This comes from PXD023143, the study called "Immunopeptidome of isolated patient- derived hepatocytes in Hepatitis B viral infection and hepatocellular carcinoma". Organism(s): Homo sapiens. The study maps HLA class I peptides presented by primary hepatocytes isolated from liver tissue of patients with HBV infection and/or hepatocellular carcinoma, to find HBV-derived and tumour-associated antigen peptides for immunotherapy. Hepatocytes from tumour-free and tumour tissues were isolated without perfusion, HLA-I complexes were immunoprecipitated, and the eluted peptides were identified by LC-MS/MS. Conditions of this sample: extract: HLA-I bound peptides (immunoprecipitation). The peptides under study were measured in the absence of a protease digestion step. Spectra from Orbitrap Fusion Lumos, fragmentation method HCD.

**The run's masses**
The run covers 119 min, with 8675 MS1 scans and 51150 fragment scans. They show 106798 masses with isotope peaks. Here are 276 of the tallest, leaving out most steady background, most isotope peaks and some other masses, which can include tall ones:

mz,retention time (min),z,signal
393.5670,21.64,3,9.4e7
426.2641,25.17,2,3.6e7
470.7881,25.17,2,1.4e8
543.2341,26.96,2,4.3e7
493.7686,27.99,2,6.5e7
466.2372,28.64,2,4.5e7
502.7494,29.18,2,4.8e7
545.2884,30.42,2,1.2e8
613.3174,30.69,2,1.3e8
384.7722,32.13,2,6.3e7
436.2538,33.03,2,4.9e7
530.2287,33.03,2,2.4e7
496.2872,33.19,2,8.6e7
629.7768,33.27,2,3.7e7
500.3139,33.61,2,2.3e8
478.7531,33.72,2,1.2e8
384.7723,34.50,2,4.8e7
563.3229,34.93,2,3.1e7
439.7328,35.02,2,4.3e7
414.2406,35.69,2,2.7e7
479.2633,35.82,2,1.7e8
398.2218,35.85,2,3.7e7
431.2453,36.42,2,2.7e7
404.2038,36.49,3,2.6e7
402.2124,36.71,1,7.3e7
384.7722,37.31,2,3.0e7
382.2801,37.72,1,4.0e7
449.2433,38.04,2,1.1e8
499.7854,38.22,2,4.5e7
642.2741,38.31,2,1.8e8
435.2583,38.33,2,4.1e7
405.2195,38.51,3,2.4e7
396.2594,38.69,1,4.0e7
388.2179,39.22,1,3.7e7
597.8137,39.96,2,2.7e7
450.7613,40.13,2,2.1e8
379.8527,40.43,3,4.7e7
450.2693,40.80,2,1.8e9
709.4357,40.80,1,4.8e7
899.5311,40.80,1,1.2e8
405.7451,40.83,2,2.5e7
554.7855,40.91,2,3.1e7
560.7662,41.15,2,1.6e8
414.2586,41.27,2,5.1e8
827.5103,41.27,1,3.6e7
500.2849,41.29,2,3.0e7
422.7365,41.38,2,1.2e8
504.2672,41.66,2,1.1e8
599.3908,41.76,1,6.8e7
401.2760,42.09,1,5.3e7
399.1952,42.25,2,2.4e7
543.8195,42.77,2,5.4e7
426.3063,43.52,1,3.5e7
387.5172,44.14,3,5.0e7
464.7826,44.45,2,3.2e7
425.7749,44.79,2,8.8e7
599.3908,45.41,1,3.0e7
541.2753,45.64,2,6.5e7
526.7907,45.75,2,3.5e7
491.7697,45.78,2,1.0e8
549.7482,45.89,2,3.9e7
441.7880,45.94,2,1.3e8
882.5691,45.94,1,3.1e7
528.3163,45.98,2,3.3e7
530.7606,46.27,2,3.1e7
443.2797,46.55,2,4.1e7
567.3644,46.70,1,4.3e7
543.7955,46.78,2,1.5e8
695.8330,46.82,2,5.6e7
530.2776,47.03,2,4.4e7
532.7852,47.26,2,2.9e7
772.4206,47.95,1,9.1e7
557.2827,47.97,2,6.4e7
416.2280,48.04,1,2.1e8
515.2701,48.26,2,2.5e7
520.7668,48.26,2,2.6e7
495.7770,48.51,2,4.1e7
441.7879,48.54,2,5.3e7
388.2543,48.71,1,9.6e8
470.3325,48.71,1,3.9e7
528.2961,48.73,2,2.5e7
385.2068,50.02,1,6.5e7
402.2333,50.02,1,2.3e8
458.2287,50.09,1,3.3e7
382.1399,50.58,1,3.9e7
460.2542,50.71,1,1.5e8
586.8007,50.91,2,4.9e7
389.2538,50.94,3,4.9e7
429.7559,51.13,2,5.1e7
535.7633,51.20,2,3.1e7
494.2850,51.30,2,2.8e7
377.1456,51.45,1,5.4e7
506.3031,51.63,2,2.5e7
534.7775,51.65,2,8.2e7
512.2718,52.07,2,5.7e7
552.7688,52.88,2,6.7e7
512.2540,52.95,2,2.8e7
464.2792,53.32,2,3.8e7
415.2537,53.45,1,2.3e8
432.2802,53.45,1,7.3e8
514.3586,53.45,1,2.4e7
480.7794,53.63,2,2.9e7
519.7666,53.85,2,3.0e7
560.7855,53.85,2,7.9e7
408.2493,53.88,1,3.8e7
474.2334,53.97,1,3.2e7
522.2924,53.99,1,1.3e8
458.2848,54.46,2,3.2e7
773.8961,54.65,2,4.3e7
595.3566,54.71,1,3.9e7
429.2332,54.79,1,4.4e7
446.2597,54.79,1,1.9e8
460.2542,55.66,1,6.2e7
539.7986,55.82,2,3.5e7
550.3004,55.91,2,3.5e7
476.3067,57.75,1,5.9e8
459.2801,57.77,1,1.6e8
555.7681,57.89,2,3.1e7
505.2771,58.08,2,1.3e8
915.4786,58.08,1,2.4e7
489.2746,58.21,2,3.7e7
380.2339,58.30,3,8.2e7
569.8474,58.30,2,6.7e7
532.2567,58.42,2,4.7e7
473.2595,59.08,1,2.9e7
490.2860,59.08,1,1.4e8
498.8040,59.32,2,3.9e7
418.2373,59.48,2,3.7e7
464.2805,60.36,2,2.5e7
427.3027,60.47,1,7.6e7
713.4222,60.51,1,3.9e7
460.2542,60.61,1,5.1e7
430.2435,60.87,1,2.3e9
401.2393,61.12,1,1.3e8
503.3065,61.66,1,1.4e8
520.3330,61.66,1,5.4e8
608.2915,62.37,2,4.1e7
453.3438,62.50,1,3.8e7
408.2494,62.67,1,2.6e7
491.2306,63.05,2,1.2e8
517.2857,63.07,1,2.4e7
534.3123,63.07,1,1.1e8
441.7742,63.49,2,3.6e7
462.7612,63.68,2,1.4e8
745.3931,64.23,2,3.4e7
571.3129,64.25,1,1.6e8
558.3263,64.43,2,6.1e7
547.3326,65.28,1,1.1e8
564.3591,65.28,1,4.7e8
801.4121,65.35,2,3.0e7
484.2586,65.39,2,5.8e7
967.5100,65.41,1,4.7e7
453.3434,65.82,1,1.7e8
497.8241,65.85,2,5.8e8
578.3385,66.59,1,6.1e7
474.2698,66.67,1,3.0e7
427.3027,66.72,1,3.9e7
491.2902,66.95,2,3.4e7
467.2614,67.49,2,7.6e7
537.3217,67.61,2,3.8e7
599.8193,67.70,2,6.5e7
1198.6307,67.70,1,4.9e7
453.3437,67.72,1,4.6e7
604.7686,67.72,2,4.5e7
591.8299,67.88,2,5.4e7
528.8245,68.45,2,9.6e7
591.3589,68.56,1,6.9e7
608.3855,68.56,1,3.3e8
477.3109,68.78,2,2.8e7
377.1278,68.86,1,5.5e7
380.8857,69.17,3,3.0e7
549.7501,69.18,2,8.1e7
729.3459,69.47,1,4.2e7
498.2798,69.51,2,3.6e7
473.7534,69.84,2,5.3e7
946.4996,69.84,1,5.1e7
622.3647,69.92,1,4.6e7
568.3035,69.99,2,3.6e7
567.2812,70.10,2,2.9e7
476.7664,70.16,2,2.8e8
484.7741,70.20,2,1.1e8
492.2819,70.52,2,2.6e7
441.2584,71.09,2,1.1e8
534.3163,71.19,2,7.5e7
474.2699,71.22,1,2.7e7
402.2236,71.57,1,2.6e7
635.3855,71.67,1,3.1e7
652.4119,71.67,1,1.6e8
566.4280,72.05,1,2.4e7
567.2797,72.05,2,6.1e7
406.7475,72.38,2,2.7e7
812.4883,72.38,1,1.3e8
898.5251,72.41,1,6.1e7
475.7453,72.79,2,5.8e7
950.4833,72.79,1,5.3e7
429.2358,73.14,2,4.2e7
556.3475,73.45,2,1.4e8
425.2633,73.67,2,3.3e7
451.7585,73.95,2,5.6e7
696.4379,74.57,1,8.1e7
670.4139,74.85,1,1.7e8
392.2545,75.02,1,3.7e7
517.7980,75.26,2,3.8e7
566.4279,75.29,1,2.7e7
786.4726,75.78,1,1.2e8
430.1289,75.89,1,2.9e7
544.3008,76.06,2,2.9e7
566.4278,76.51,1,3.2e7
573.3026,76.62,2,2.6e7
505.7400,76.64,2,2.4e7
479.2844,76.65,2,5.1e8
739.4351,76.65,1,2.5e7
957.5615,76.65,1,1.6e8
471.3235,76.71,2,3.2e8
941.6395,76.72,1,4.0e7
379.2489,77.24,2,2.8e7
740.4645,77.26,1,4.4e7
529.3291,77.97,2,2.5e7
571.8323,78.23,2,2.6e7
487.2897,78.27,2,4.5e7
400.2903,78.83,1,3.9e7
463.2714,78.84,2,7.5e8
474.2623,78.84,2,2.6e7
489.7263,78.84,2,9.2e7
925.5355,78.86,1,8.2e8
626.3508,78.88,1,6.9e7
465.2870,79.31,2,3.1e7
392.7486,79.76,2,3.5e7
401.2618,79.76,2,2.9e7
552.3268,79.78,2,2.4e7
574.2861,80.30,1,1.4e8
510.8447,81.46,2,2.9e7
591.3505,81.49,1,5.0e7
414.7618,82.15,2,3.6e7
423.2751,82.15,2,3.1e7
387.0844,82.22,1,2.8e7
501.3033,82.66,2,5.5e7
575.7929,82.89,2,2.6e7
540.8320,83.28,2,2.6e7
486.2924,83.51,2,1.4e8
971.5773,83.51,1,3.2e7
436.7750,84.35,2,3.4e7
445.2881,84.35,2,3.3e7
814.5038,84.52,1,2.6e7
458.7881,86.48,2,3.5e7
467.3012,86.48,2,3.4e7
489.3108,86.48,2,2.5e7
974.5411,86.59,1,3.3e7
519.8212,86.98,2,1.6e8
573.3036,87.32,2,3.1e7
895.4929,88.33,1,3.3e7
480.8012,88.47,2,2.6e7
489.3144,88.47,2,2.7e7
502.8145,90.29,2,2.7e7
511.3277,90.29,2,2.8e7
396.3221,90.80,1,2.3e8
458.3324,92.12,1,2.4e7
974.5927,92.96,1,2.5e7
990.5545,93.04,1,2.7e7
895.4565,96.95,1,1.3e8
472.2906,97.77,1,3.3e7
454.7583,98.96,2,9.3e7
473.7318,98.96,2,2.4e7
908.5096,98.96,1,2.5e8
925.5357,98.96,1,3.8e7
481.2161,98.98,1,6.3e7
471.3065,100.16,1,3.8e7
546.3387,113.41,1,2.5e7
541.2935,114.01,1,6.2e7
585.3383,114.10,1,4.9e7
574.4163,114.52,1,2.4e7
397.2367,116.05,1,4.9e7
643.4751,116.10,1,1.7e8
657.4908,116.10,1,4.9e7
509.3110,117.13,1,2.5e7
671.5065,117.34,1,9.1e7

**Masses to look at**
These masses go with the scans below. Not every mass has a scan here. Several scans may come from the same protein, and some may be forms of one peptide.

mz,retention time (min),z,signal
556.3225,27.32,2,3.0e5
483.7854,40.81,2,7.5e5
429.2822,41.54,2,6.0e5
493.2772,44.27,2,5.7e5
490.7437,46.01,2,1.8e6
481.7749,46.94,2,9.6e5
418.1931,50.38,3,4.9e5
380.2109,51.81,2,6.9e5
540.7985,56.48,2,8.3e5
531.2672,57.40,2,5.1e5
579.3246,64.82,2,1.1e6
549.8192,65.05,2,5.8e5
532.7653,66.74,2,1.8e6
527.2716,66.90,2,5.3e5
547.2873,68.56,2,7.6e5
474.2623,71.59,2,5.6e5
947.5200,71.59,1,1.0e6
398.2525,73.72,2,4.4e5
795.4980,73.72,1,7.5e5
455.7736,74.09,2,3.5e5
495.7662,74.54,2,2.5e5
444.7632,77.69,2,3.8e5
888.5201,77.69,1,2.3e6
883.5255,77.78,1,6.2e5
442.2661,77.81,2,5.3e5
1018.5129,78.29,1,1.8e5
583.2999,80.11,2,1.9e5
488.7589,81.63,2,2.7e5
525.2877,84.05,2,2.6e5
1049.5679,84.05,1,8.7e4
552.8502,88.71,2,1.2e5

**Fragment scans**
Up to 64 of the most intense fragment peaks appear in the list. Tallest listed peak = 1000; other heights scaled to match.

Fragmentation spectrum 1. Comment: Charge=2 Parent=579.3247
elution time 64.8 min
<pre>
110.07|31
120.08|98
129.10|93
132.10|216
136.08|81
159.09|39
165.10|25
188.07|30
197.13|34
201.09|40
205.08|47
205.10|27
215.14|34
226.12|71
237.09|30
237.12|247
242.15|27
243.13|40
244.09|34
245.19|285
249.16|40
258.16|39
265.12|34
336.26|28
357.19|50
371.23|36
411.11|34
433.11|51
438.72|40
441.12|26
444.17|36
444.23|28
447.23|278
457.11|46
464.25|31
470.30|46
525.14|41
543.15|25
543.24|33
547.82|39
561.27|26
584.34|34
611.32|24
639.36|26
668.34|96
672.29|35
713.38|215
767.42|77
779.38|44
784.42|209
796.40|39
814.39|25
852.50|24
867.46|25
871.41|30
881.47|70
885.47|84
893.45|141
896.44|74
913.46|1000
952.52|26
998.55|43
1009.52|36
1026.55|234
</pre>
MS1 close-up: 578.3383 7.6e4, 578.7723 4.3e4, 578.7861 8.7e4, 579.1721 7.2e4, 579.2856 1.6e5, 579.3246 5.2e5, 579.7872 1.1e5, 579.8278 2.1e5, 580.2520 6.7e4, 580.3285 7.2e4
Peak assignments: 132.10 (y1 +L); 245.19 (y2 +L); 371.23 (b3 +KLE); 470.30 (b4 +V); 584.34 (b5 +N); 713.38 (b6 +E); 357.19 (b6^2); 784.42 (b7 +A); 913.46 (b8 +E); 1026.55 (b9 +L); 896.44 (b8-NH3); 1009.52 (b9-NH3); 885.47 (a8); 998.55 (a9); 201.09 (int EA); 215.14 (int LE-CO); 243.13 (int LE); 244.09 (int NE); 444.17 (int NEAE)
Candidates, best first:
1) KLEVNEAELL: firm, 99%
Protein: Caveolae-associated protein 1 (CAVIN1, Q6NZI2)

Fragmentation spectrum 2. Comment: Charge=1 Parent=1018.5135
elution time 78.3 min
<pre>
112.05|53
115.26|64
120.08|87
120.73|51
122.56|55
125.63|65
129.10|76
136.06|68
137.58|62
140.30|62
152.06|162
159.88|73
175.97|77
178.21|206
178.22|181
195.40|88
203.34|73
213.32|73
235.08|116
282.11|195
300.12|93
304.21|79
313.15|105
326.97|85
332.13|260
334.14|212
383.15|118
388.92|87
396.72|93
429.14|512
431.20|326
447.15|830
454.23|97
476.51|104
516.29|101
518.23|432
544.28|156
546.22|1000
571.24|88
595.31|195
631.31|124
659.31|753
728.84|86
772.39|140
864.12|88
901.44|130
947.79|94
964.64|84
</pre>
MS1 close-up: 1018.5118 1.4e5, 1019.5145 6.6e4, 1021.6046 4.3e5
Peak assignments: 300.12 (b3 +DPS); 447.15 (b4 +M[+15.9949]); 546.22 (b5 +V); 659.31 (b6 +I); 772.39 (b7 +L); 901.44 (b8 +E); 429.14 (b4-H2O); 595.31 (b6-CH4SO); 518.23 (a5); 631.31 (a6); 235.08 (int SM[+15.9949]); 332.13 (int PSM[+15.9949]); 334.14 (int SM[+15.9949]V); 431.20 (int PSM[+15.9949]V); 544.28 (int PSM[+15.9949]VI)
Candidates, best first:
1) DPSM[+15.9949]VILEV: firm, 99%
Protein: Anaphase-promoting complex subunit 2 (ANAPC2, Q9UJX6)

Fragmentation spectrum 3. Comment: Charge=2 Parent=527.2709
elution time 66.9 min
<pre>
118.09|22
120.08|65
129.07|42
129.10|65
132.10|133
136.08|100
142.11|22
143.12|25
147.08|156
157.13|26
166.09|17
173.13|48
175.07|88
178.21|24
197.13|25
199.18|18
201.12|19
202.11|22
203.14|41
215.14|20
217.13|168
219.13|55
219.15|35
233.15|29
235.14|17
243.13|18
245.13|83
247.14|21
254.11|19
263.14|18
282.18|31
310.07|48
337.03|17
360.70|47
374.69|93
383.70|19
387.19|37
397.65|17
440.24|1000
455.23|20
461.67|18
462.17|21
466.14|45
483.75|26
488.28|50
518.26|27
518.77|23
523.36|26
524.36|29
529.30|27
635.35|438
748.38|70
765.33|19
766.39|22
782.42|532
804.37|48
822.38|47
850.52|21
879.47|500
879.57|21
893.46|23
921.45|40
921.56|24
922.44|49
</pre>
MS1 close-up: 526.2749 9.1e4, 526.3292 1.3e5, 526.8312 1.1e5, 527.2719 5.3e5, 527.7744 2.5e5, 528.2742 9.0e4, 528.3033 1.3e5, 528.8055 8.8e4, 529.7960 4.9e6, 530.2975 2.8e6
Peak assignments: 132.10 (y1 +L); 203.14 (y2 +A); 488.28 (y4 +RE); 635.35 (y5 +F); 782.42 (y6 +F); 879.47 (y7 +P); 440.24 (y7^2); 483.75 (y8^2 +S); 175.07 (b2 +SS); 922.44 (b8); 254.11 (b3-H2O); 147.08 (a2); 518.26 (p-H2O^2); 217.13 (int PF-CO); 245.13 (int PF); 748.38 (int PFFREA); 120.08 (immonium F)
Candidates, best first:
1) SSPFFREAL: firm, 99%
Protein: Zinc finger and BTB domain-containing protein 4 (ZBTB4, Q9P1Z0)

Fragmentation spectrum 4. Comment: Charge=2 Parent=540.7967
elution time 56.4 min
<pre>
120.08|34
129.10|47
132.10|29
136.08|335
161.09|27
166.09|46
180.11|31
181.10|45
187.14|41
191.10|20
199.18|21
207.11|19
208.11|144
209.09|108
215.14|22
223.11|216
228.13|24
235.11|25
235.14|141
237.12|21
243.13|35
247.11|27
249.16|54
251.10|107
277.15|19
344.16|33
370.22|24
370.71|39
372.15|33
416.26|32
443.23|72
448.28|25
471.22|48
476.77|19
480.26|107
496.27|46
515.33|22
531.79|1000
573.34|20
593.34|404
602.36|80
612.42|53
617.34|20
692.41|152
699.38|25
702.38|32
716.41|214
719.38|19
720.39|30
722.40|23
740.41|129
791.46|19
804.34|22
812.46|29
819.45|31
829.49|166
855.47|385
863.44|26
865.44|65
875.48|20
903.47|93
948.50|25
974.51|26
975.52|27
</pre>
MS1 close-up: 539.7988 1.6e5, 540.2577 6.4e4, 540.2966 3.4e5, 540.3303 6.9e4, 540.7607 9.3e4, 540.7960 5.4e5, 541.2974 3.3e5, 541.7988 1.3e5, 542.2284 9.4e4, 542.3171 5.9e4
Peak assignments: 161.09 (y2 +AA); 480.26 (y4 +RY); 593.34 (y5 +L); 692.41 (y6 +V); 855.47 (y7 +Y); 476.77 (y8^2 +P); 496.27 (b8^2); 208.11 (b2-H2O); 209.09 (b2-NH3); 372.15 (b3-NH3); 471.22 (b4-NH3); 740.41 (b6-NH3); 370.22 (b6-H2O^2); 370.71 (b6-NH3^2); 903.47 (b7-NH3); 974.51 (b8-NH3); 531.79 (p-H2O^2); 207.11 (int YA-CO); 235.11 (int YA); 136.08 (immonium Y); 975.52 (b8-NH3 13C)
Candidates, best first:
1) QPYVLRYAA: firm, 99%
Protein: Interferon-induced protein with tetratricopeptide repeats 5 (IFIT5, Q13325)

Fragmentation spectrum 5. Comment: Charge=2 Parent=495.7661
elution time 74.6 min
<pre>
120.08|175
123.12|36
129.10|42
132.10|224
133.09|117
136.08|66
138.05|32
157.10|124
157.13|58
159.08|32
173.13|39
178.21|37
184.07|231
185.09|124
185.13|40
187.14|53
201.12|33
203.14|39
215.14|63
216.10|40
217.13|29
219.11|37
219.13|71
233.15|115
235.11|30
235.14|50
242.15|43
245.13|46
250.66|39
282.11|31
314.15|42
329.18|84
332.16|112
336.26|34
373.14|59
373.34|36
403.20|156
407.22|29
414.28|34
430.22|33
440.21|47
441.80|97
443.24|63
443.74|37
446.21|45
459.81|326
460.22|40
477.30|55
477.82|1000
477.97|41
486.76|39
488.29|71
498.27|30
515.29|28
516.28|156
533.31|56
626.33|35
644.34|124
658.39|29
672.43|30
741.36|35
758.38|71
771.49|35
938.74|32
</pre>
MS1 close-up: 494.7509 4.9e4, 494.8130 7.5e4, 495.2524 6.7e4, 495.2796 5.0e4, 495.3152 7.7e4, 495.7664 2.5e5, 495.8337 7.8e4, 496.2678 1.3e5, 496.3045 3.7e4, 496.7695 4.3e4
Peak assignments: 132.10 (y1 +I); 233.15 (y2 +T); 185.09 (b2 +SP); 332.16 (b3 +F); 403.20 (b4 +A); 516.28 (b5 +L); 644.34 (b6 +Q); 758.38 (b7 +N); 215.14 (y2-H2O); 329.18 (y3-H2O); 314.15 (b3-H2O); 498.27 (b5-H2O); 626.33 (b6-H2O); 741.36 (b7-NH3); 157.10 (a2); 488.29 (a5); 486.76 (p-H2O^2); 120.08 (immonium F)
Candidates, best first:
1) SPFALQNTI: firm, 99%
Protein: Serine protease HTRA2, mitochondrial (HTRA2, O43464)

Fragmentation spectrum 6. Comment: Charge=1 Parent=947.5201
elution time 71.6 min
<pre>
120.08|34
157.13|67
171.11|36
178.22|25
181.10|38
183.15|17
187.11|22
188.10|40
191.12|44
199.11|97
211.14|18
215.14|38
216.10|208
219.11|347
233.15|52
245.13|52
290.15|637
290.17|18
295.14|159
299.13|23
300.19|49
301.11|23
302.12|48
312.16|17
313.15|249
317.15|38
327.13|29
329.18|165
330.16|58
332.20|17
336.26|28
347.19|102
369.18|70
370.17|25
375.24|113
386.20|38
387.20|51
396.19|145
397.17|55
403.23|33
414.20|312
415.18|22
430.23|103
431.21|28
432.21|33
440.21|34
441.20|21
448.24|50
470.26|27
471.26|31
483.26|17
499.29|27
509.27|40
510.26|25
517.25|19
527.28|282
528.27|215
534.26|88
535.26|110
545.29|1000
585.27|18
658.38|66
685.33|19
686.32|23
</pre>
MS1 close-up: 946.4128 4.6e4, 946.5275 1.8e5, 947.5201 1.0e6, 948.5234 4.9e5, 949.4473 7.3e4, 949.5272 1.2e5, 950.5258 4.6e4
Peak assignments: 233.15 (y2 +TL); 347.19 (y3 +N); 448.24 (y4 +T); 545.29 (y5 +P); 658.38 (y6 +I); 219.11 (b2 +FA); 290.15 (b3 +A); 403.23 (b4 +I); 215.14 (y2-H2O); 329.18 (y3-H2O); 430.23 (y4-H2O); 431.21 (y4-NH3); 527.28 (y5-H2O); 528.27 (y5-NH3); 191.12 (a2); 375.24 (a4); 171.11 (int PT-CO); 181.10 (int PT-H2O); 183.15 (int IP-CO); 188.10 (int TN-CO); 199.11 (int PT); 211.14 (int IP); 216.10 (int TN); 295.14 (int PTN-H2O); 299.13 (int TNT-H2O); 313.15 (int PTN); 317.15 (int TNT); 414.20 (int PTNT); 120.08 (immonium F)
Candidates, best first:
1) FAAIPTNTL: firm, 99%
Protein: Muscular LMNA-interacting protein (MLIP, Q5VWP3)

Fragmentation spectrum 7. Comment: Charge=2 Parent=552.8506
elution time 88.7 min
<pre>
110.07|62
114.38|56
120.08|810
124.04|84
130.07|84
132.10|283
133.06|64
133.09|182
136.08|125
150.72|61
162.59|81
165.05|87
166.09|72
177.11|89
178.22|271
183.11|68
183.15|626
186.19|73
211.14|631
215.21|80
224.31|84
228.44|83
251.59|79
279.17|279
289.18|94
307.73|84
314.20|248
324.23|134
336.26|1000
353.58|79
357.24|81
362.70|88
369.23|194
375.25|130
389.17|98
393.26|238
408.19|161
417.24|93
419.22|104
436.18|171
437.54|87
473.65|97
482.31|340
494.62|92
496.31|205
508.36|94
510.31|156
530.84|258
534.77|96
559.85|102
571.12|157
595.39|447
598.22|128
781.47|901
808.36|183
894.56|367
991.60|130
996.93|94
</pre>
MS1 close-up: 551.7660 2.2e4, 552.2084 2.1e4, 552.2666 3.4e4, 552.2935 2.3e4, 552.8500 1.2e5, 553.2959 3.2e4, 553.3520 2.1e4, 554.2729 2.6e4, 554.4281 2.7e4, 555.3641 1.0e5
Peak assignments: 369.23 (y3 +PRP); 482.31 (y4 +I); 595.39 (y5 +L); 781.47 (y6 +W); 894.56 (y7 +I); 991.60 (y8 +P); 496.31 (y8^2); 211.14 (b2 +LP); 324.23 (b3 +I); 510.31 (b4 +W); 183.15 (a2)
Candidates, best first:
1) LPIWLIPRP: firm, 99%
Protein: Dolichol kinase (DOLK, Q9UPQ8)

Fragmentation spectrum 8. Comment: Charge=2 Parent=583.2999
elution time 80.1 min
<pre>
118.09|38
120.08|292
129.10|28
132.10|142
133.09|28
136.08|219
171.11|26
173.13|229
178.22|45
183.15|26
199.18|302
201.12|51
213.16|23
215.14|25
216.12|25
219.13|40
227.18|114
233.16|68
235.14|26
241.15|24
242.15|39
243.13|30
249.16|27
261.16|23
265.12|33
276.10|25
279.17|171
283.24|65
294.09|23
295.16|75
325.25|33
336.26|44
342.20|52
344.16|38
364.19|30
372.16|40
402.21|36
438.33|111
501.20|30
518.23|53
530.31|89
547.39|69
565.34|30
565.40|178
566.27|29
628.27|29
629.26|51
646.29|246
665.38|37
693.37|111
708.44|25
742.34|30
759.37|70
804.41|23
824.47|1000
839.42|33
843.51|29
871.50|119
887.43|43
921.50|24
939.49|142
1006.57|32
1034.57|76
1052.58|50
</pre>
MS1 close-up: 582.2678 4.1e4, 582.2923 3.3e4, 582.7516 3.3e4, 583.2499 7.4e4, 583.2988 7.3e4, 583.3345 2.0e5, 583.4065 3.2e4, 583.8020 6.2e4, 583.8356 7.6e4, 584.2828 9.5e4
Peak assignments: 132.10 (y1 +I); 279.17 (y2 +F); 276.10 (b2 +QM[+15.9949]); 518.23 (b4 +IE); 646.29 (b5 +Q); 759.37 (b6 +I); 887.43 (b7 +Q); 261.16 (y2-H2O); 372.16 (b3-NH3); 501.20 (b4-NH3); 628.27 (b5-H2O); 629.26 (b5-NH3); 742.34 (b6-NH3); 120.08 (immonium F)
Candidates, best first:
1) QM[+15.9949]IEQIQFI: firm, 99%
Protein: Hepatocyte nuclear factor 4-alpha (HNF4A, P41235)

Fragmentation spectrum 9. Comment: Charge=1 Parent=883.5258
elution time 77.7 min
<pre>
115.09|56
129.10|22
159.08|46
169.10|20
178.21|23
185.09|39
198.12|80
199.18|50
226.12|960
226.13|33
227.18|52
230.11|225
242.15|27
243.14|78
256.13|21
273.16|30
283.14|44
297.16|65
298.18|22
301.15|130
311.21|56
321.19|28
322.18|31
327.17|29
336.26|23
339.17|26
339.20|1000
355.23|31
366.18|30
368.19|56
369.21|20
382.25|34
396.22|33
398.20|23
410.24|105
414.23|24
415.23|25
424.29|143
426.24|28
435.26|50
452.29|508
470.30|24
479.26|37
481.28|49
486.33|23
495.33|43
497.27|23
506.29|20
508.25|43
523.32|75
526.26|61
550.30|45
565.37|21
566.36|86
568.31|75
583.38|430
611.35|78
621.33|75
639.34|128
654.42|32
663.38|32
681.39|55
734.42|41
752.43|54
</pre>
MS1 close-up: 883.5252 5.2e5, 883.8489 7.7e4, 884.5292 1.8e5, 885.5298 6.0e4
Peak assignments: 486.33 (y4); 583.38 (y5 +P); 654.42 (y6 +A); 159.08 (b2 +SA); 230.11 (b3 +A); 301.15 (b4 +A); 398.20 (b5 +P); 526.26 (b6 +Q); 639.34 (b7 +L); 752.43 (b8 +L); 227.18 (y2-H2O); 566.36 (y5-NH3); 283.14 (b4-H2O); 508.25 (b6-H2O); 621.33 (b7-H2O); 734.42 (b8-H2O); 273.16 (a4); 611.35 (a7); 297.16 (int APQ); 339.20 (int PQL); 355.23 (int QLL); 368.19 (int AAPQ); 410.24 (int APQL); 452.29 (int PQLL)
Candidates, best first:
1) SAAAPQLLI: firm, 99%
Protein: Bone marrow stromal antigen 2 (BST2, Q10589)

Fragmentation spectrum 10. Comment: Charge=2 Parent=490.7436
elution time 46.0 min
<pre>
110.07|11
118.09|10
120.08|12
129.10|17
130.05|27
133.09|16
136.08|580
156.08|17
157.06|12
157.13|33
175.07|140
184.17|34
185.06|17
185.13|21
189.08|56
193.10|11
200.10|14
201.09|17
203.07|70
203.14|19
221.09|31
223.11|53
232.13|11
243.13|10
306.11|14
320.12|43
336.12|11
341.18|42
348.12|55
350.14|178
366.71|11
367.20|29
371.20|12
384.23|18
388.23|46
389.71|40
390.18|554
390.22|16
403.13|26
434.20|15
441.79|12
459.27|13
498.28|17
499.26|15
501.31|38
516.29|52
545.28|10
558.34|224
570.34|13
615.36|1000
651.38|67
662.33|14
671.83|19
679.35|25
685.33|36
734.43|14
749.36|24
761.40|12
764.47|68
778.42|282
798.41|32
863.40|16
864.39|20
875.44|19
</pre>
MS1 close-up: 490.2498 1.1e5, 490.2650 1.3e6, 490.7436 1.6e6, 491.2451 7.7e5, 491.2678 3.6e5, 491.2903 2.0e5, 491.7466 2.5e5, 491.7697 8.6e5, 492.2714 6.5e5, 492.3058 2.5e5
Peak assignments: 118.09 (y1 +V); 232.13 (y2 +N); 388.23 (y3 +R); 501.31 (y4 +L); 558.34 (y5 +G); 615.36 (y6 +G); 778.42 (y7 +Y); 389.71 (y7^2); 203.07 (b2 +DS); 749.36 (b7); 863.40 (b8 +N); 371.20 (y3-NH3); 761.40 (y7-NH3); 185.06 (b2-H2O); 348.12 (b3-H2O); 175.07 (a2); 193.10 (int YG-CO); 221.09 (int YG); 384.23 (int LRN); 136.08 (immonium Y)
Candidates, best first:
1) DSYGGLRNV: firm, 99%
Protein: Ubiquitin carboxyl-terminal hydrolase 28 (USP28, Q96RU2)

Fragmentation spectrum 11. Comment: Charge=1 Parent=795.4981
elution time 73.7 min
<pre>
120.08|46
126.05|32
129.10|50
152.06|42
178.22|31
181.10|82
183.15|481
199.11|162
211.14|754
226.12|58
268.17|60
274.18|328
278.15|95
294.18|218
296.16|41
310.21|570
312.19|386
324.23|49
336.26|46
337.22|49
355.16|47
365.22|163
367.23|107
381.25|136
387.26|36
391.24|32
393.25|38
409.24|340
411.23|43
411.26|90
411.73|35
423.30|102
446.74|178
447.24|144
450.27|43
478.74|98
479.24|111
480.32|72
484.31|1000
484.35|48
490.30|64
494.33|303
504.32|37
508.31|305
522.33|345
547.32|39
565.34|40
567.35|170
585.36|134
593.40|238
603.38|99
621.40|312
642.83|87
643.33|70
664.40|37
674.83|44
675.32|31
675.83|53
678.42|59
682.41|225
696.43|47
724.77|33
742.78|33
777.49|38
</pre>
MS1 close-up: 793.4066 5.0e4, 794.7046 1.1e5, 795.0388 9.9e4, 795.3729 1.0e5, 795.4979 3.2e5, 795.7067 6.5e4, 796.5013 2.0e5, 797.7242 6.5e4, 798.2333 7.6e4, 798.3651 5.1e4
Peak assignments: 274.18 (y3 +VGV); 387.26 (y4 +I); 484.31 (y5 +P); 585.36 (y6 +T); 682.41 (y7 +P); 211.14 (b2 +IP); 312.19 (b3 +T); 409.24 (b4 +P); 522.33 (b5 +I); 621.40 (b6 +V); 678.42 (b7 +G); 567.35 (y6-H2O); 664.40 (y7-H2O); 391.24 (b4-H2O); 504.32 (b5-H2O); 603.38 (b6-H2O); 183.15 (a2); 381.25 (a4); 494.33 (a5); 593.40 (a6); 777.49 (p-H2O); 181.10 (int PT-H2O); 199.11 (int PT); 278.15 (int PTP-H2O); 296.16 (int PTP); 310.21 (int PIV); 367.23 (int PIVG); 411.26 (int TPIV); 508.31 (int PTPIV); 565.34 (int PTPIVG)
Candidates, best first:
1) IPTPIVGV: firm, 99%
Protein: Poly(A) polymerase alpha (PAPOLA, P51003)

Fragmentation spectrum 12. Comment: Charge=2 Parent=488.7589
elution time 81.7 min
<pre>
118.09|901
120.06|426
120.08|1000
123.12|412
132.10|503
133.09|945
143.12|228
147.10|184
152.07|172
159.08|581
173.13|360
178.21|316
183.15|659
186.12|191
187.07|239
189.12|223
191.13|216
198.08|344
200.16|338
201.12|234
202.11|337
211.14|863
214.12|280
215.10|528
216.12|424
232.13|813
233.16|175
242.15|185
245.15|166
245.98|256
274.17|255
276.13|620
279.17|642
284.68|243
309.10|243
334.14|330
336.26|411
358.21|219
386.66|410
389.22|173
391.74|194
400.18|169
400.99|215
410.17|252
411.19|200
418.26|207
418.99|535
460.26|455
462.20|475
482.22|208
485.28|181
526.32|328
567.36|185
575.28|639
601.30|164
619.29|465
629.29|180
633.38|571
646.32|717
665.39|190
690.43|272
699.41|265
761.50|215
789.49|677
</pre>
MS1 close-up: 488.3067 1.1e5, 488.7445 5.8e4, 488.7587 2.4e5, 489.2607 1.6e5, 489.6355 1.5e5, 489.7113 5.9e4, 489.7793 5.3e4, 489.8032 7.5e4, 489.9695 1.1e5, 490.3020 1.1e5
Peak assignments: 118.09 (y1 +V); 232.13 (y2 +N); 187.07 (b2 +DA); 334.14 (b3 +F); 462.20 (b4 +Q); 575.28 (b5 +L); 646.32 (b6 +A); 214.12 (y2-H2O); 215.10 (y2-NH3); 629.29 (b6-NH3); 159.08 (a2); 389.22 (int FQL); 460.26 (int AFQL); 120.08 (immonium F)
Candidates, best first:
1) DAFQLAVNV: firm, 99%
Protein: Ubiquitin carboxyl-terminal hydrolase 28 (USP28, Q96RU2)

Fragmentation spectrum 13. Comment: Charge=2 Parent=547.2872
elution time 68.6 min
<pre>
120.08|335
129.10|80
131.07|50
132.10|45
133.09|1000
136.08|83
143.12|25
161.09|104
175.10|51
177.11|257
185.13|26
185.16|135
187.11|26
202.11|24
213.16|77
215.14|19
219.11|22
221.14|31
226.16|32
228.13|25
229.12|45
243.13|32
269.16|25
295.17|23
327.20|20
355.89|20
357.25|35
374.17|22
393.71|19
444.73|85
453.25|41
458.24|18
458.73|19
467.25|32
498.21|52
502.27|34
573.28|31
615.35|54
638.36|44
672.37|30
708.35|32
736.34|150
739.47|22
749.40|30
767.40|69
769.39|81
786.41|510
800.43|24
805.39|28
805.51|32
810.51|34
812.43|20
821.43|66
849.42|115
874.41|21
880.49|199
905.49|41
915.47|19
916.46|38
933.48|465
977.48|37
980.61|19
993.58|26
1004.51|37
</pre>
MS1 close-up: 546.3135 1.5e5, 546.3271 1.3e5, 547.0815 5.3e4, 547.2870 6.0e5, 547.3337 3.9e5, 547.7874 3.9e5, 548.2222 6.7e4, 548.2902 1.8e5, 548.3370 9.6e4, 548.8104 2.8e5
Peak assignments: 161.09 (y2 +AA); 226.16 (b2 +KP); 502.27 (b4 +FE); 615.35 (b5 +L); 672.37 (b6 +G); 786.41 (b7 +N); 393.71 (b7^2); 933.48 (b8 +F); 467.25 (b8^2); 1004.51 (b9 +A); 769.39 (b7-NH3); 915.47 (b8-H2O); 916.46 (b8-NH3); 458.24 (b8-H2O^2); 458.73 (b8-NH3^2); 905.49 (a8); 374.17 (int PFE); 120.08 (immonium F)
Candidates, best first:
1) KPFELGNFAA: firm, 99%
Protein: Trinucleotide repeat-containing gene 18 protein (TNRC18, O15417)
Probably mixed in: VLLELQQHL (2+), giving 132.10 (y1); 213.16 (b2); 269.16 (y2); 638.36 (y5); 767.40 (y6); 880.49 (y7); 993.58 (y8)

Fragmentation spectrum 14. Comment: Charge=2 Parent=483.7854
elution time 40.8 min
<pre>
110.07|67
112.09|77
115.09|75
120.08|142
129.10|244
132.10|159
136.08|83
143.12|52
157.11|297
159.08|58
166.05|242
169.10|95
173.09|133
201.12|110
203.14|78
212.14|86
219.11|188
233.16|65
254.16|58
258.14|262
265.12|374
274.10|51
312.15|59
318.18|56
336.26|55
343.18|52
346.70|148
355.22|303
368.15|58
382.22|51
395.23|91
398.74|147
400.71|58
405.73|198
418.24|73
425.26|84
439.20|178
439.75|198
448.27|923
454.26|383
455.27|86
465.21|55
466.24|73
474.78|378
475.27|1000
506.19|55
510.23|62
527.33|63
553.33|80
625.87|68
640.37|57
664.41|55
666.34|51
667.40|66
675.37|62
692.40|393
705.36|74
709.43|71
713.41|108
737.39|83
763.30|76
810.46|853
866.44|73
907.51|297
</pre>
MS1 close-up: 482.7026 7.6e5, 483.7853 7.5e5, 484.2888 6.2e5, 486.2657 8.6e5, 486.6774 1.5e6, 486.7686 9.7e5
Peak assignments: 258.14 (y3 +PAA); 527.33 (y5 +LR); 713.41 (y6 +W); 810.46 (y7 +P); 405.73 (y7^2); 254.16 (b2 +RP); 553.33 (b4 +WL); 709.43 (b5 +R); 355.22 (b5^2); 692.40 (b5-NH3); 346.70 (b5-NH3^2); 395.23 (b6-NH3^2); 474.78 (p-H2O^2); 475.27 (p-NH3^2); 112.09 (immonium R-NH3)
Candidates, best first:
1) RPWLRPAA: firm, 98%
Protein: Progestin and adipoQ receptor family member 4 (PAQR4, Q8N4S7)

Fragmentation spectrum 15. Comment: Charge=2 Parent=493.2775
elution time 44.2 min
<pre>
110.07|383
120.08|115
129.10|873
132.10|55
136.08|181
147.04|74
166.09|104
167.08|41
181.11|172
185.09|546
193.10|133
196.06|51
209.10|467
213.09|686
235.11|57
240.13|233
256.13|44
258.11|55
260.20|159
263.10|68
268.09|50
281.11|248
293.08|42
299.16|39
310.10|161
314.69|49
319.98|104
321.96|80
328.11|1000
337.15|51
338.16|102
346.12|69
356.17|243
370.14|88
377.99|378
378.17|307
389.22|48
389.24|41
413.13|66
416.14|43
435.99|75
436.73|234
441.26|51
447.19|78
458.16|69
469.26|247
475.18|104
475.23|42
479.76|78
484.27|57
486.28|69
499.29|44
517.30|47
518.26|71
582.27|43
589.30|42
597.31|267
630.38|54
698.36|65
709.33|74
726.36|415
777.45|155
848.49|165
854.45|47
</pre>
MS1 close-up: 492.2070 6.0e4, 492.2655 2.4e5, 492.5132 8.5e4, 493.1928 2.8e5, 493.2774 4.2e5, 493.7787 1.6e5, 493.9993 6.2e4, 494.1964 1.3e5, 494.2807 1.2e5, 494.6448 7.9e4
Peak assignments: 132.10 (y1 +I); 260.20 (y2 +K); 389.24 (y3 +E); 517.30 (y4 +Q); 630.38 (y5 +I); 777.45 (y6 +F); 848.49 (y7 +A); 209.10 (b2 +HA); 356.17 (b3 +F); 469.26 (b4 +I); 597.31 (b5 +Q); 299.16 (b5^2); 726.36 (b6 +E); 854.45 (b7 +K); 499.29 (y4-H2O); 338.16 (b3-H2O); 709.33 (b6-NH3); 181.11 (a2); 441.26 (a4); 698.36 (a6); 484.27 (p-H2O^2); 389.22 (int FIQ); 518.26 (int FIQE); 110.07 (immonium H); 120.08 (immonium F)
Candidates, best first:
1) HAFIQEKI: firm, 99%
Protein: Serine/threonine-protein kinase PRP4 homolog (PRP4K, Q13523)

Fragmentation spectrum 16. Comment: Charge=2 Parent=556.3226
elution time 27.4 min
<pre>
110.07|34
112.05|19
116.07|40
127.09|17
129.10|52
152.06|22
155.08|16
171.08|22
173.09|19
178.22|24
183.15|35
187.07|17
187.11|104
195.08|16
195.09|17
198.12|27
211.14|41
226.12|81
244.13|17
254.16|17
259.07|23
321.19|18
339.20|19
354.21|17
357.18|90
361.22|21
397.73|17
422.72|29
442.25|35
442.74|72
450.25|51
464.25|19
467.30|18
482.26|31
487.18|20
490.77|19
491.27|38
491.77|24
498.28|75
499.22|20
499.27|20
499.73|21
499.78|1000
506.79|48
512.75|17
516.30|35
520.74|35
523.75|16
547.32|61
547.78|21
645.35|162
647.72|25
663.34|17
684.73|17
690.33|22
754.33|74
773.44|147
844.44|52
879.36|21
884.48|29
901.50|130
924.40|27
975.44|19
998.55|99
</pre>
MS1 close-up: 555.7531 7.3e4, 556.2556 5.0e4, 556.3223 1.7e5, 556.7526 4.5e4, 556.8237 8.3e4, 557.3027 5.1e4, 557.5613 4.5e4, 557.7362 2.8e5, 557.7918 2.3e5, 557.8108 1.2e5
Peak assignments: 361.22 (y3 +RSV); 498.28 (y4 +H); 645.35 (y5 +F); 773.44 (y6 +K); 901.50 (y7 +Q); 998.55 (y8 +P); 499.78 (y8^2); 211.14 (b2 +IP); 339.20 (b3 +Q); 467.30 (b4 +K); 187.11 (y2-H2O); 884.48 (y7-NH3); 442.25 (y7-H2O^2); 442.74 (y7-NH3^2); 490.77 (y8-H2O^2); 321.19 (b3-H2O); 183.15 (a2); 547.32 (p-H2O^2); 198.12 (int PQ-CO); 226.12 (int PQ); 354.21 (int PQK); 110.07 (immonium H)
Candidates, best first:
1) IPQKFHRSV: firm, 99%
Protein: Vigilin (HDLBP, Q00341)

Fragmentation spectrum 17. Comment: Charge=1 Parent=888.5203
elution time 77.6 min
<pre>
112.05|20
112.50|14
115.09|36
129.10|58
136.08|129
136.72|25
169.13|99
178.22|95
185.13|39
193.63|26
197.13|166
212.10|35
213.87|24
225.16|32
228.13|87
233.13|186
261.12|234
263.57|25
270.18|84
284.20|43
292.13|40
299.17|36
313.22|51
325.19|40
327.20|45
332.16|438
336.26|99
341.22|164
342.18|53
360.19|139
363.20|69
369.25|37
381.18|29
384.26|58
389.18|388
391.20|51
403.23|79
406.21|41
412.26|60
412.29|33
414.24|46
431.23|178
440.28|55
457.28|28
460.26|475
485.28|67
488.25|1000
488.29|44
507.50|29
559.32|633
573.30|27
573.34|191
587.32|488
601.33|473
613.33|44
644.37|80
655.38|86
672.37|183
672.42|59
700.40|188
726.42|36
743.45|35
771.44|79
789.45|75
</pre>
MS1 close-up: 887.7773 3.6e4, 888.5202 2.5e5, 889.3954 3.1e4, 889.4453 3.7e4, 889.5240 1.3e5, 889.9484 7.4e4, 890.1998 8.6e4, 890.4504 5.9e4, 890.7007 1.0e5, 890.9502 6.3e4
Peak assignments: 789.45 (y8); 197.13 (b2 +VP); 360.19 (b3 +Y); 431.23 (b4 +A); 488.25 (b5 +G); 587.32 (b6 +V); 700.40 (b7 +L); 771.44 (b8 +A); 284.20 (y3-H2O); 169.13 (a2); 403.23 (a4); 460.26 (a5); 559.32 (a6); 743.45 (a8); 228.13 (int AGV); 270.18 (int GVL); 292.13 (int YAG); 332.16 (int PYA); 341.22 (int AGVL); 389.18 (int PYAG); 391.20 (int YAGV); 601.33 (int PYAGVL); 136.08 (immonium Y)
Candidates, best first:
1) VPYAGVLAV: firm, 99%
Protein: Dolichol kinase (DOLK, Q9UPQ8)

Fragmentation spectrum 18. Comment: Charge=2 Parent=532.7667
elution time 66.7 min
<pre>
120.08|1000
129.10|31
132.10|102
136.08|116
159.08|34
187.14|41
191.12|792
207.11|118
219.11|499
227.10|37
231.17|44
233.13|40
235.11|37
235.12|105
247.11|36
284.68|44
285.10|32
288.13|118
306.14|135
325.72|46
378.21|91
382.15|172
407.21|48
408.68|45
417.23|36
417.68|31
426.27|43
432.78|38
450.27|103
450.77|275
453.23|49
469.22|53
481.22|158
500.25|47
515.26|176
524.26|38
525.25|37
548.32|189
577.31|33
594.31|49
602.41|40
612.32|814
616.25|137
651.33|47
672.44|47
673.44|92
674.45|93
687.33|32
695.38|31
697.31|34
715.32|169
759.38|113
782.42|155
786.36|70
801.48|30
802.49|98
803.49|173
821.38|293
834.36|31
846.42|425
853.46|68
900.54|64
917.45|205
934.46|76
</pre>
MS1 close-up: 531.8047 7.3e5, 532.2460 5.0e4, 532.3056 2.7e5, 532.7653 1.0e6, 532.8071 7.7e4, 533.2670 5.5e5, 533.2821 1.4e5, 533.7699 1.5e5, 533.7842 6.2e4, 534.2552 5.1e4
Peak assignments: 132.10 (y1 +L); 231.17 (y2 +V); 378.21 (y3 +M[+15.9949]); 515.26 (y4 +H); 612.32 (y5 +P); 759.38 (y6 +F); 846.42 (y7 +S); 917.45 (y8 +A); 219.11 (b2 +FA); 306.14 (b3 +S); 687.33 (b6 +FPH); 834.36 (b7 +M[+15.9949]); 417.68 (b7^2); 548.32 (y5-CH4SO); 695.38 (y6-CH4SO); 782.42 (y7-CH4SO); 853.46 (y8-CH4SO); 288.13 (b3-H2O); 408.68 (b7-H2O^2); 191.12 (a2); 159.08 (int AS); 207.11 (int SF-CO); 235.11 (int SF); 235.12 (int PH); 247.11 (int M[+15.9949]V); 285.10 (int HM[+15.9949]); 382.15 (int PHM[+15.9949]); 469.22 (int SFPH); 481.22 (int PHM[+15.9949]V); 120.08 (immonium F)
Candidates, best first:
1) FASFPHM[+15.9949]VL: firm, 99%
Protein: Mediator of RNA polymerase II transcription subunit 23 (MED23, Q9ULK4)

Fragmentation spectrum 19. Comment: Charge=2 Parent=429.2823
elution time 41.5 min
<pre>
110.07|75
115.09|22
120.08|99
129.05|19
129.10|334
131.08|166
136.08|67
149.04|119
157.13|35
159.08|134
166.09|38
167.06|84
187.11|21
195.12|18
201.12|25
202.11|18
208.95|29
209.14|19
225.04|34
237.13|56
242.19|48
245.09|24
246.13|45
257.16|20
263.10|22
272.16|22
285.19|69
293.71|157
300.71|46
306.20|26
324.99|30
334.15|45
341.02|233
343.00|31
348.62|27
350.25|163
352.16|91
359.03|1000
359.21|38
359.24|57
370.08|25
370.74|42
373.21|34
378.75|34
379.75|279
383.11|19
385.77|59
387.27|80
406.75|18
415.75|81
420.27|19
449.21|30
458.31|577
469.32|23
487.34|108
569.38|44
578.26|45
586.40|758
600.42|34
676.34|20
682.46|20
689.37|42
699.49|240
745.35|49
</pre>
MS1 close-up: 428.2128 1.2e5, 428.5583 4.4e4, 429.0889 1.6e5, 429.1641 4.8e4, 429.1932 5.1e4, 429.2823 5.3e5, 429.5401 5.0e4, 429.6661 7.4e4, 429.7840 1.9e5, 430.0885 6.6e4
Peak assignments: 387.27 (y3 +LRV); 458.31 (y4 +A); 586.40 (y5 +K); 293.71 (y5^2); 699.49 (y6 +I); 350.25 (y6^2); 385.77 (y7^2 +A); 159.08 (b2 +SA); 272.16 (b3 +I); 370.74 (b7^2); 257.16 (y2-NH3); 569.38 (y5-NH3); 285.19 (y5-NH3^2); 682.46 (y6-NH3); 131.08 (a2); 420.27 (p-H2O^2); 242.19 (int IK); 469.32 (int KALR)
Candidates, best first:
1) SAIKALRV: firm, 99%
Protein: Anaphase-promoting complex subunit 2 (ANAPC2, Q9UJX6)

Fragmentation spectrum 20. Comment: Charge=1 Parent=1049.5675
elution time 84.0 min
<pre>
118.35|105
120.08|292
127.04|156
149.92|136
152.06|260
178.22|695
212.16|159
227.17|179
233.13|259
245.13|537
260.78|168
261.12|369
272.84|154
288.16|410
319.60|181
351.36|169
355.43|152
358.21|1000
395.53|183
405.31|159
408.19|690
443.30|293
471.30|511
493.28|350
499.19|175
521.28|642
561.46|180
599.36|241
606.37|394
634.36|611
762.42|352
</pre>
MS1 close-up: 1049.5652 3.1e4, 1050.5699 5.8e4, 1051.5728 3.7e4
Peak assignments: 288.16 (y3 +PTA); 261.12 (b2 +YP); 408.19 (b3 +F); 521.28 (b4 +L); 634.36 (b5 +L); 762.42 (b6 +Q); 233.13 (a2); 493.28 (a4); 606.37 (a5); 358.21 (int PFL); 471.30 (int PFLL); 599.36 (int PFLLQ); 120.08 (immonium F)
Candidates, best first:
1) YPFLLQPTA: firm, 99%
Protein: Trinucleotide repeat-containing gene 18 protein (TNRC18, O15417)

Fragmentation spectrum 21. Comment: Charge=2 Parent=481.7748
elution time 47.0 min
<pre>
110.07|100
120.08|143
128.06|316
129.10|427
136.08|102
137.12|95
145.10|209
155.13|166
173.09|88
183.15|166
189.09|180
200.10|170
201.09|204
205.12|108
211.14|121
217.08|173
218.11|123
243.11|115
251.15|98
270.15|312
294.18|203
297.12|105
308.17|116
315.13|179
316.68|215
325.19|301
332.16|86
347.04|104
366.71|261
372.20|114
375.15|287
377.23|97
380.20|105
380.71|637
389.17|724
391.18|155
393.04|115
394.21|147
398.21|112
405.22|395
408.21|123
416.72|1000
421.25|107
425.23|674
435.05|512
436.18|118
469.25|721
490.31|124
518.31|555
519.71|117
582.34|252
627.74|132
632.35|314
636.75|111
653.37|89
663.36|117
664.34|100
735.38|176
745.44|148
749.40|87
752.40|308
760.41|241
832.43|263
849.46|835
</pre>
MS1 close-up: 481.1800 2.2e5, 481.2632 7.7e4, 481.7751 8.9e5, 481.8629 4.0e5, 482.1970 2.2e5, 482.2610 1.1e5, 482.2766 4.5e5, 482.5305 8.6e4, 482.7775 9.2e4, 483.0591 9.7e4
Peak assignments: 218.11 (y2 +QA); 332.16 (y3 +N); 752.40 (y7); 849.46 (y8 +P); 425.23 (y8^2); 211.14 (b2 +IP); 518.31 (b5 +AVH); 745.44 (b7 +IN); 200.10 (y2-H2O); 201.09 (y2-NH3); 315.13 (y3-NH3); 664.34 (y6-NH3); 735.38 (y7-NH3); 832.43 (y8-NH3); 416.72 (y8-NH3^2); 183.15 (a2); 490.31 (a5); 308.17 (int AVH); 405.22 (int PAVH); 421.25 (int AVHI); 632.35 (int PAVHIN); 110.07 (immonium H)
Candidates, best first:
1) IPAVHINQA: fair, 65%
2) IPAHVNLGAA: speculative, 30%
Different peptides fit this precursor.
Protein: Arf-GAP with GTPase, ANK repeat and PH domain-containing protein 3 (AGAP3, Q96P47), if the peptide is right

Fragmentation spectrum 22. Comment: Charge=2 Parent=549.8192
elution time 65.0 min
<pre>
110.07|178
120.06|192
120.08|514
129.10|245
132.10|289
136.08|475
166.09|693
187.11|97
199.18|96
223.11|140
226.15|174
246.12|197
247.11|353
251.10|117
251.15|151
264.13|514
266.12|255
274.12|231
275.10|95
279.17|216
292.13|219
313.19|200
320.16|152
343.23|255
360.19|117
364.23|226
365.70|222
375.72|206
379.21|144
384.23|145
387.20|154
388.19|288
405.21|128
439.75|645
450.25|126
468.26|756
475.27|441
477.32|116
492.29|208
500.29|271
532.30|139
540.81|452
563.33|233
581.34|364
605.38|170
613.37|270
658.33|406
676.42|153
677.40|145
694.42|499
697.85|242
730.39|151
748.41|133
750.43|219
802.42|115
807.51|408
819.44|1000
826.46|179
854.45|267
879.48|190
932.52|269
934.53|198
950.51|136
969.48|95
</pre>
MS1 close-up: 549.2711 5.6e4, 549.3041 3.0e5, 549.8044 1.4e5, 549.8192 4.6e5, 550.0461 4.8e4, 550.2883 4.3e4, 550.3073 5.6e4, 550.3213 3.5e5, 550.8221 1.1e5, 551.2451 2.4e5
Peak assignments: 132.10 (y1 +L); 468.26 (y4 +HQA); 581.34 (y5 +I); 694.42 (y6 +L); 807.51 (y7 +I); 292.13 (b2 +QY); 405.21 (b3 +I); 313.19 (y3-H2O); 450.25 (y4-H2O); 677.40 (y6-NH3); 274.12 (b2-H2O); 275.10 (b2-NH3); 387.20 (b3-H2O); 388.19 (b3-NH3); 500.29 (b4-H2O); 613.37 (b5-H2O); 750.43 (b6-H2O); 375.72 (b6-H2O^2); 879.48 (b7-NH3); 439.75 (b7-H2O^2); 950.51 (b8-NH3); 475.27 (b8-H2O^2); 264.13 (a2); 540.81 (p-H2O^2); 251.15 (int IH); 266.12 (int HQ); 364.23 (int LIH); 379.21 (int IHQ); 477.32 (int ILIH); 492.29 (int LIHQ); 110.07 (immonium H); 136.08 (immonium Y)
Candidates, best first:
1) QYILIHQAL: firm, 99%
Protein: Receptor-type tyrosine-protein phosphatase C (PTPRC, P08575)

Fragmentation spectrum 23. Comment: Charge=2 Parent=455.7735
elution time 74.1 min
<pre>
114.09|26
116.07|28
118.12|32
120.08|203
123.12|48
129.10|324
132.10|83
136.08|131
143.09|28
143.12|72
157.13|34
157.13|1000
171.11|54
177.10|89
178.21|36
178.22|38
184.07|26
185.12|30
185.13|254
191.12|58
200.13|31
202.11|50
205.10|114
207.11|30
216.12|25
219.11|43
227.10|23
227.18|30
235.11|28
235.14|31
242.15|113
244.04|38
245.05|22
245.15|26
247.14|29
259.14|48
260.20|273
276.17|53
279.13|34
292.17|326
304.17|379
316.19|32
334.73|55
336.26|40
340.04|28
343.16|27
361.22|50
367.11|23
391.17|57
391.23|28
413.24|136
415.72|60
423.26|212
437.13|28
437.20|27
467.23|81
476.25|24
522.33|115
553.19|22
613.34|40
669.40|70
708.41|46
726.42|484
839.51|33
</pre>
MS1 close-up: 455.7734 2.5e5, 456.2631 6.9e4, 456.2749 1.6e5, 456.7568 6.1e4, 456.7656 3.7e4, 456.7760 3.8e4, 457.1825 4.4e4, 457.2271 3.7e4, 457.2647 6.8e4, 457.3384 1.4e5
Peak assignments: 132.10 (y1 +L); 260.20 (y2 +K); 423.26 (y3 +Y); 522.33 (y4 +V); 669.40 (y5 +F); 726.42 (y6 +G); 839.51 (y7 +L); 185.13 (b2 +AL); 242.15 (b3 +G); 114.09 (y1-H2O); 157.13 (a2); 143.12 (int LG-CO); 171.11 (int LG); 177.10 (int GF-CO); 205.10 (int GF); 247.14 (int FV); 292.17 (int YK); 304.17 (int GFV); 391.23 (int VYK); 467.23 (int GFVY); 120.08 (immonium F); 136.08 (immonium Y)
Candidates, best first:
1) ALGFVYKL: firm, 98%
Protein: Interferon-induced protein with tetratricopeptide repeats 5 (IFIT5, Q13325)

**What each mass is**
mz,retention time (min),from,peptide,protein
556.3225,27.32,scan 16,IPQKFHRSV,HDLBP
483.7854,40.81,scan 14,RPWLRPAA,PAQR4
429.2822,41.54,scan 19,SAIKALRV,ANAPC2
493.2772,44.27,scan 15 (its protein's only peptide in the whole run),HAFIQEKI,PRP4K (rests on one peptide)
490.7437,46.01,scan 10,DSYGGLRNV,USP28
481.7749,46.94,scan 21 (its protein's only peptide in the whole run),IPAVHINQA (uncertain),"AGAP3, if the peptide is right (rests on one peptide)"
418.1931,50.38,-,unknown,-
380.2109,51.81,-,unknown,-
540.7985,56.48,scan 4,QPYVLRYAA,IFIT5
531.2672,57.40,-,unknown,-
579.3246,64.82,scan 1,KLEVNEAELL,CAVIN1
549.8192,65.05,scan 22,QYILIHQAL,PTPRC
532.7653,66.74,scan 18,FASFPHM[+15.9949]VL,MED23
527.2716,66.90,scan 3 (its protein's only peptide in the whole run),SSPFFREAL,ZBTB4 (rests on one peptide)
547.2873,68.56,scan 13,KPFELGNFAA,TNRC18
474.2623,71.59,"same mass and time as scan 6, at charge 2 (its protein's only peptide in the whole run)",FAAIPTNTL,MLIP (rests on one peptide)
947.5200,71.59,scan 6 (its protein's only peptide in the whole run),FAAIPTNTL,MLIP (rests on one peptide)
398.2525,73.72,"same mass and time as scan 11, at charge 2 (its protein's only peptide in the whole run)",IPTPIVGV,PAPOLA (rests on one peptide)
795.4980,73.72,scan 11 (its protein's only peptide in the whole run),IPTPIVGV,PAPOLA (rests on one peptide)
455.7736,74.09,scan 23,ALGFVYKL,IFIT5
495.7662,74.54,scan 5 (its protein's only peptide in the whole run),SPFALQNTI,HTRA2 (rests on one peptide)
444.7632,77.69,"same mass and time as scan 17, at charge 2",VPYAGVLAV,DOLK
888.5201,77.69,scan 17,VPYAGVLAV,DOLK
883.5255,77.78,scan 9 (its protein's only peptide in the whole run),SAAAPQLLI,BST2 (rests on one peptide)
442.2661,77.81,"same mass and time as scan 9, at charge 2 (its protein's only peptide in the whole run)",SAAAPQLLI,BST2 (rests on one peptide)
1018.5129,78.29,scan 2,DPSM[+15.9949]VILEV,ANAPC2
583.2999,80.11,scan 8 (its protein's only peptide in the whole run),QM[+15.9949]IEQIQFI,HNF4A (rests on one peptide)
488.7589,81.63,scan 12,DAFQLAVNV,USP28
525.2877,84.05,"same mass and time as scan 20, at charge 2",YPFLLQPTA,TNRC18
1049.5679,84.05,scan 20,YPFLLQPTA,TNRC18
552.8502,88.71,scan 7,LPIWLIPRP,DOLK

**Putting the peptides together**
- Scans 2 and 19: 2 peptides of Anaphase-promoting complex subunit 2 (ANAPC2, Q9UJX6). These scans cover residues 402-409 and 411-419 of its 822 residues.
- Scans 4 and 23: 2 peptides of Interferon-induced protein with tetratricopeptide repeats 5 (IFIT5, Q13325). These scans cover residues 248-256 and 440-447 of its 482 residues.
- Scans 7 and 17: 2 peptides of Dolichol kinase (DOLK, Q9UPQ8). These scans cover residues 417-425 and 439-447 of its 538 residues.
- Scans 10 and 12: 2 peptides of Ubiquitin carboxyl-terminal hydrolase 28 (USP28, Q96RU2). These scans cover residues 269-277 and 632-640 of its 1077 residues.
- Scans 13 and 20: 2 peptides of Trinucleotide repeat-containing gene 18 protein (TNRC18, O15417). These scans cover residues 511-520 and 1095-1103 of its 2968 residues.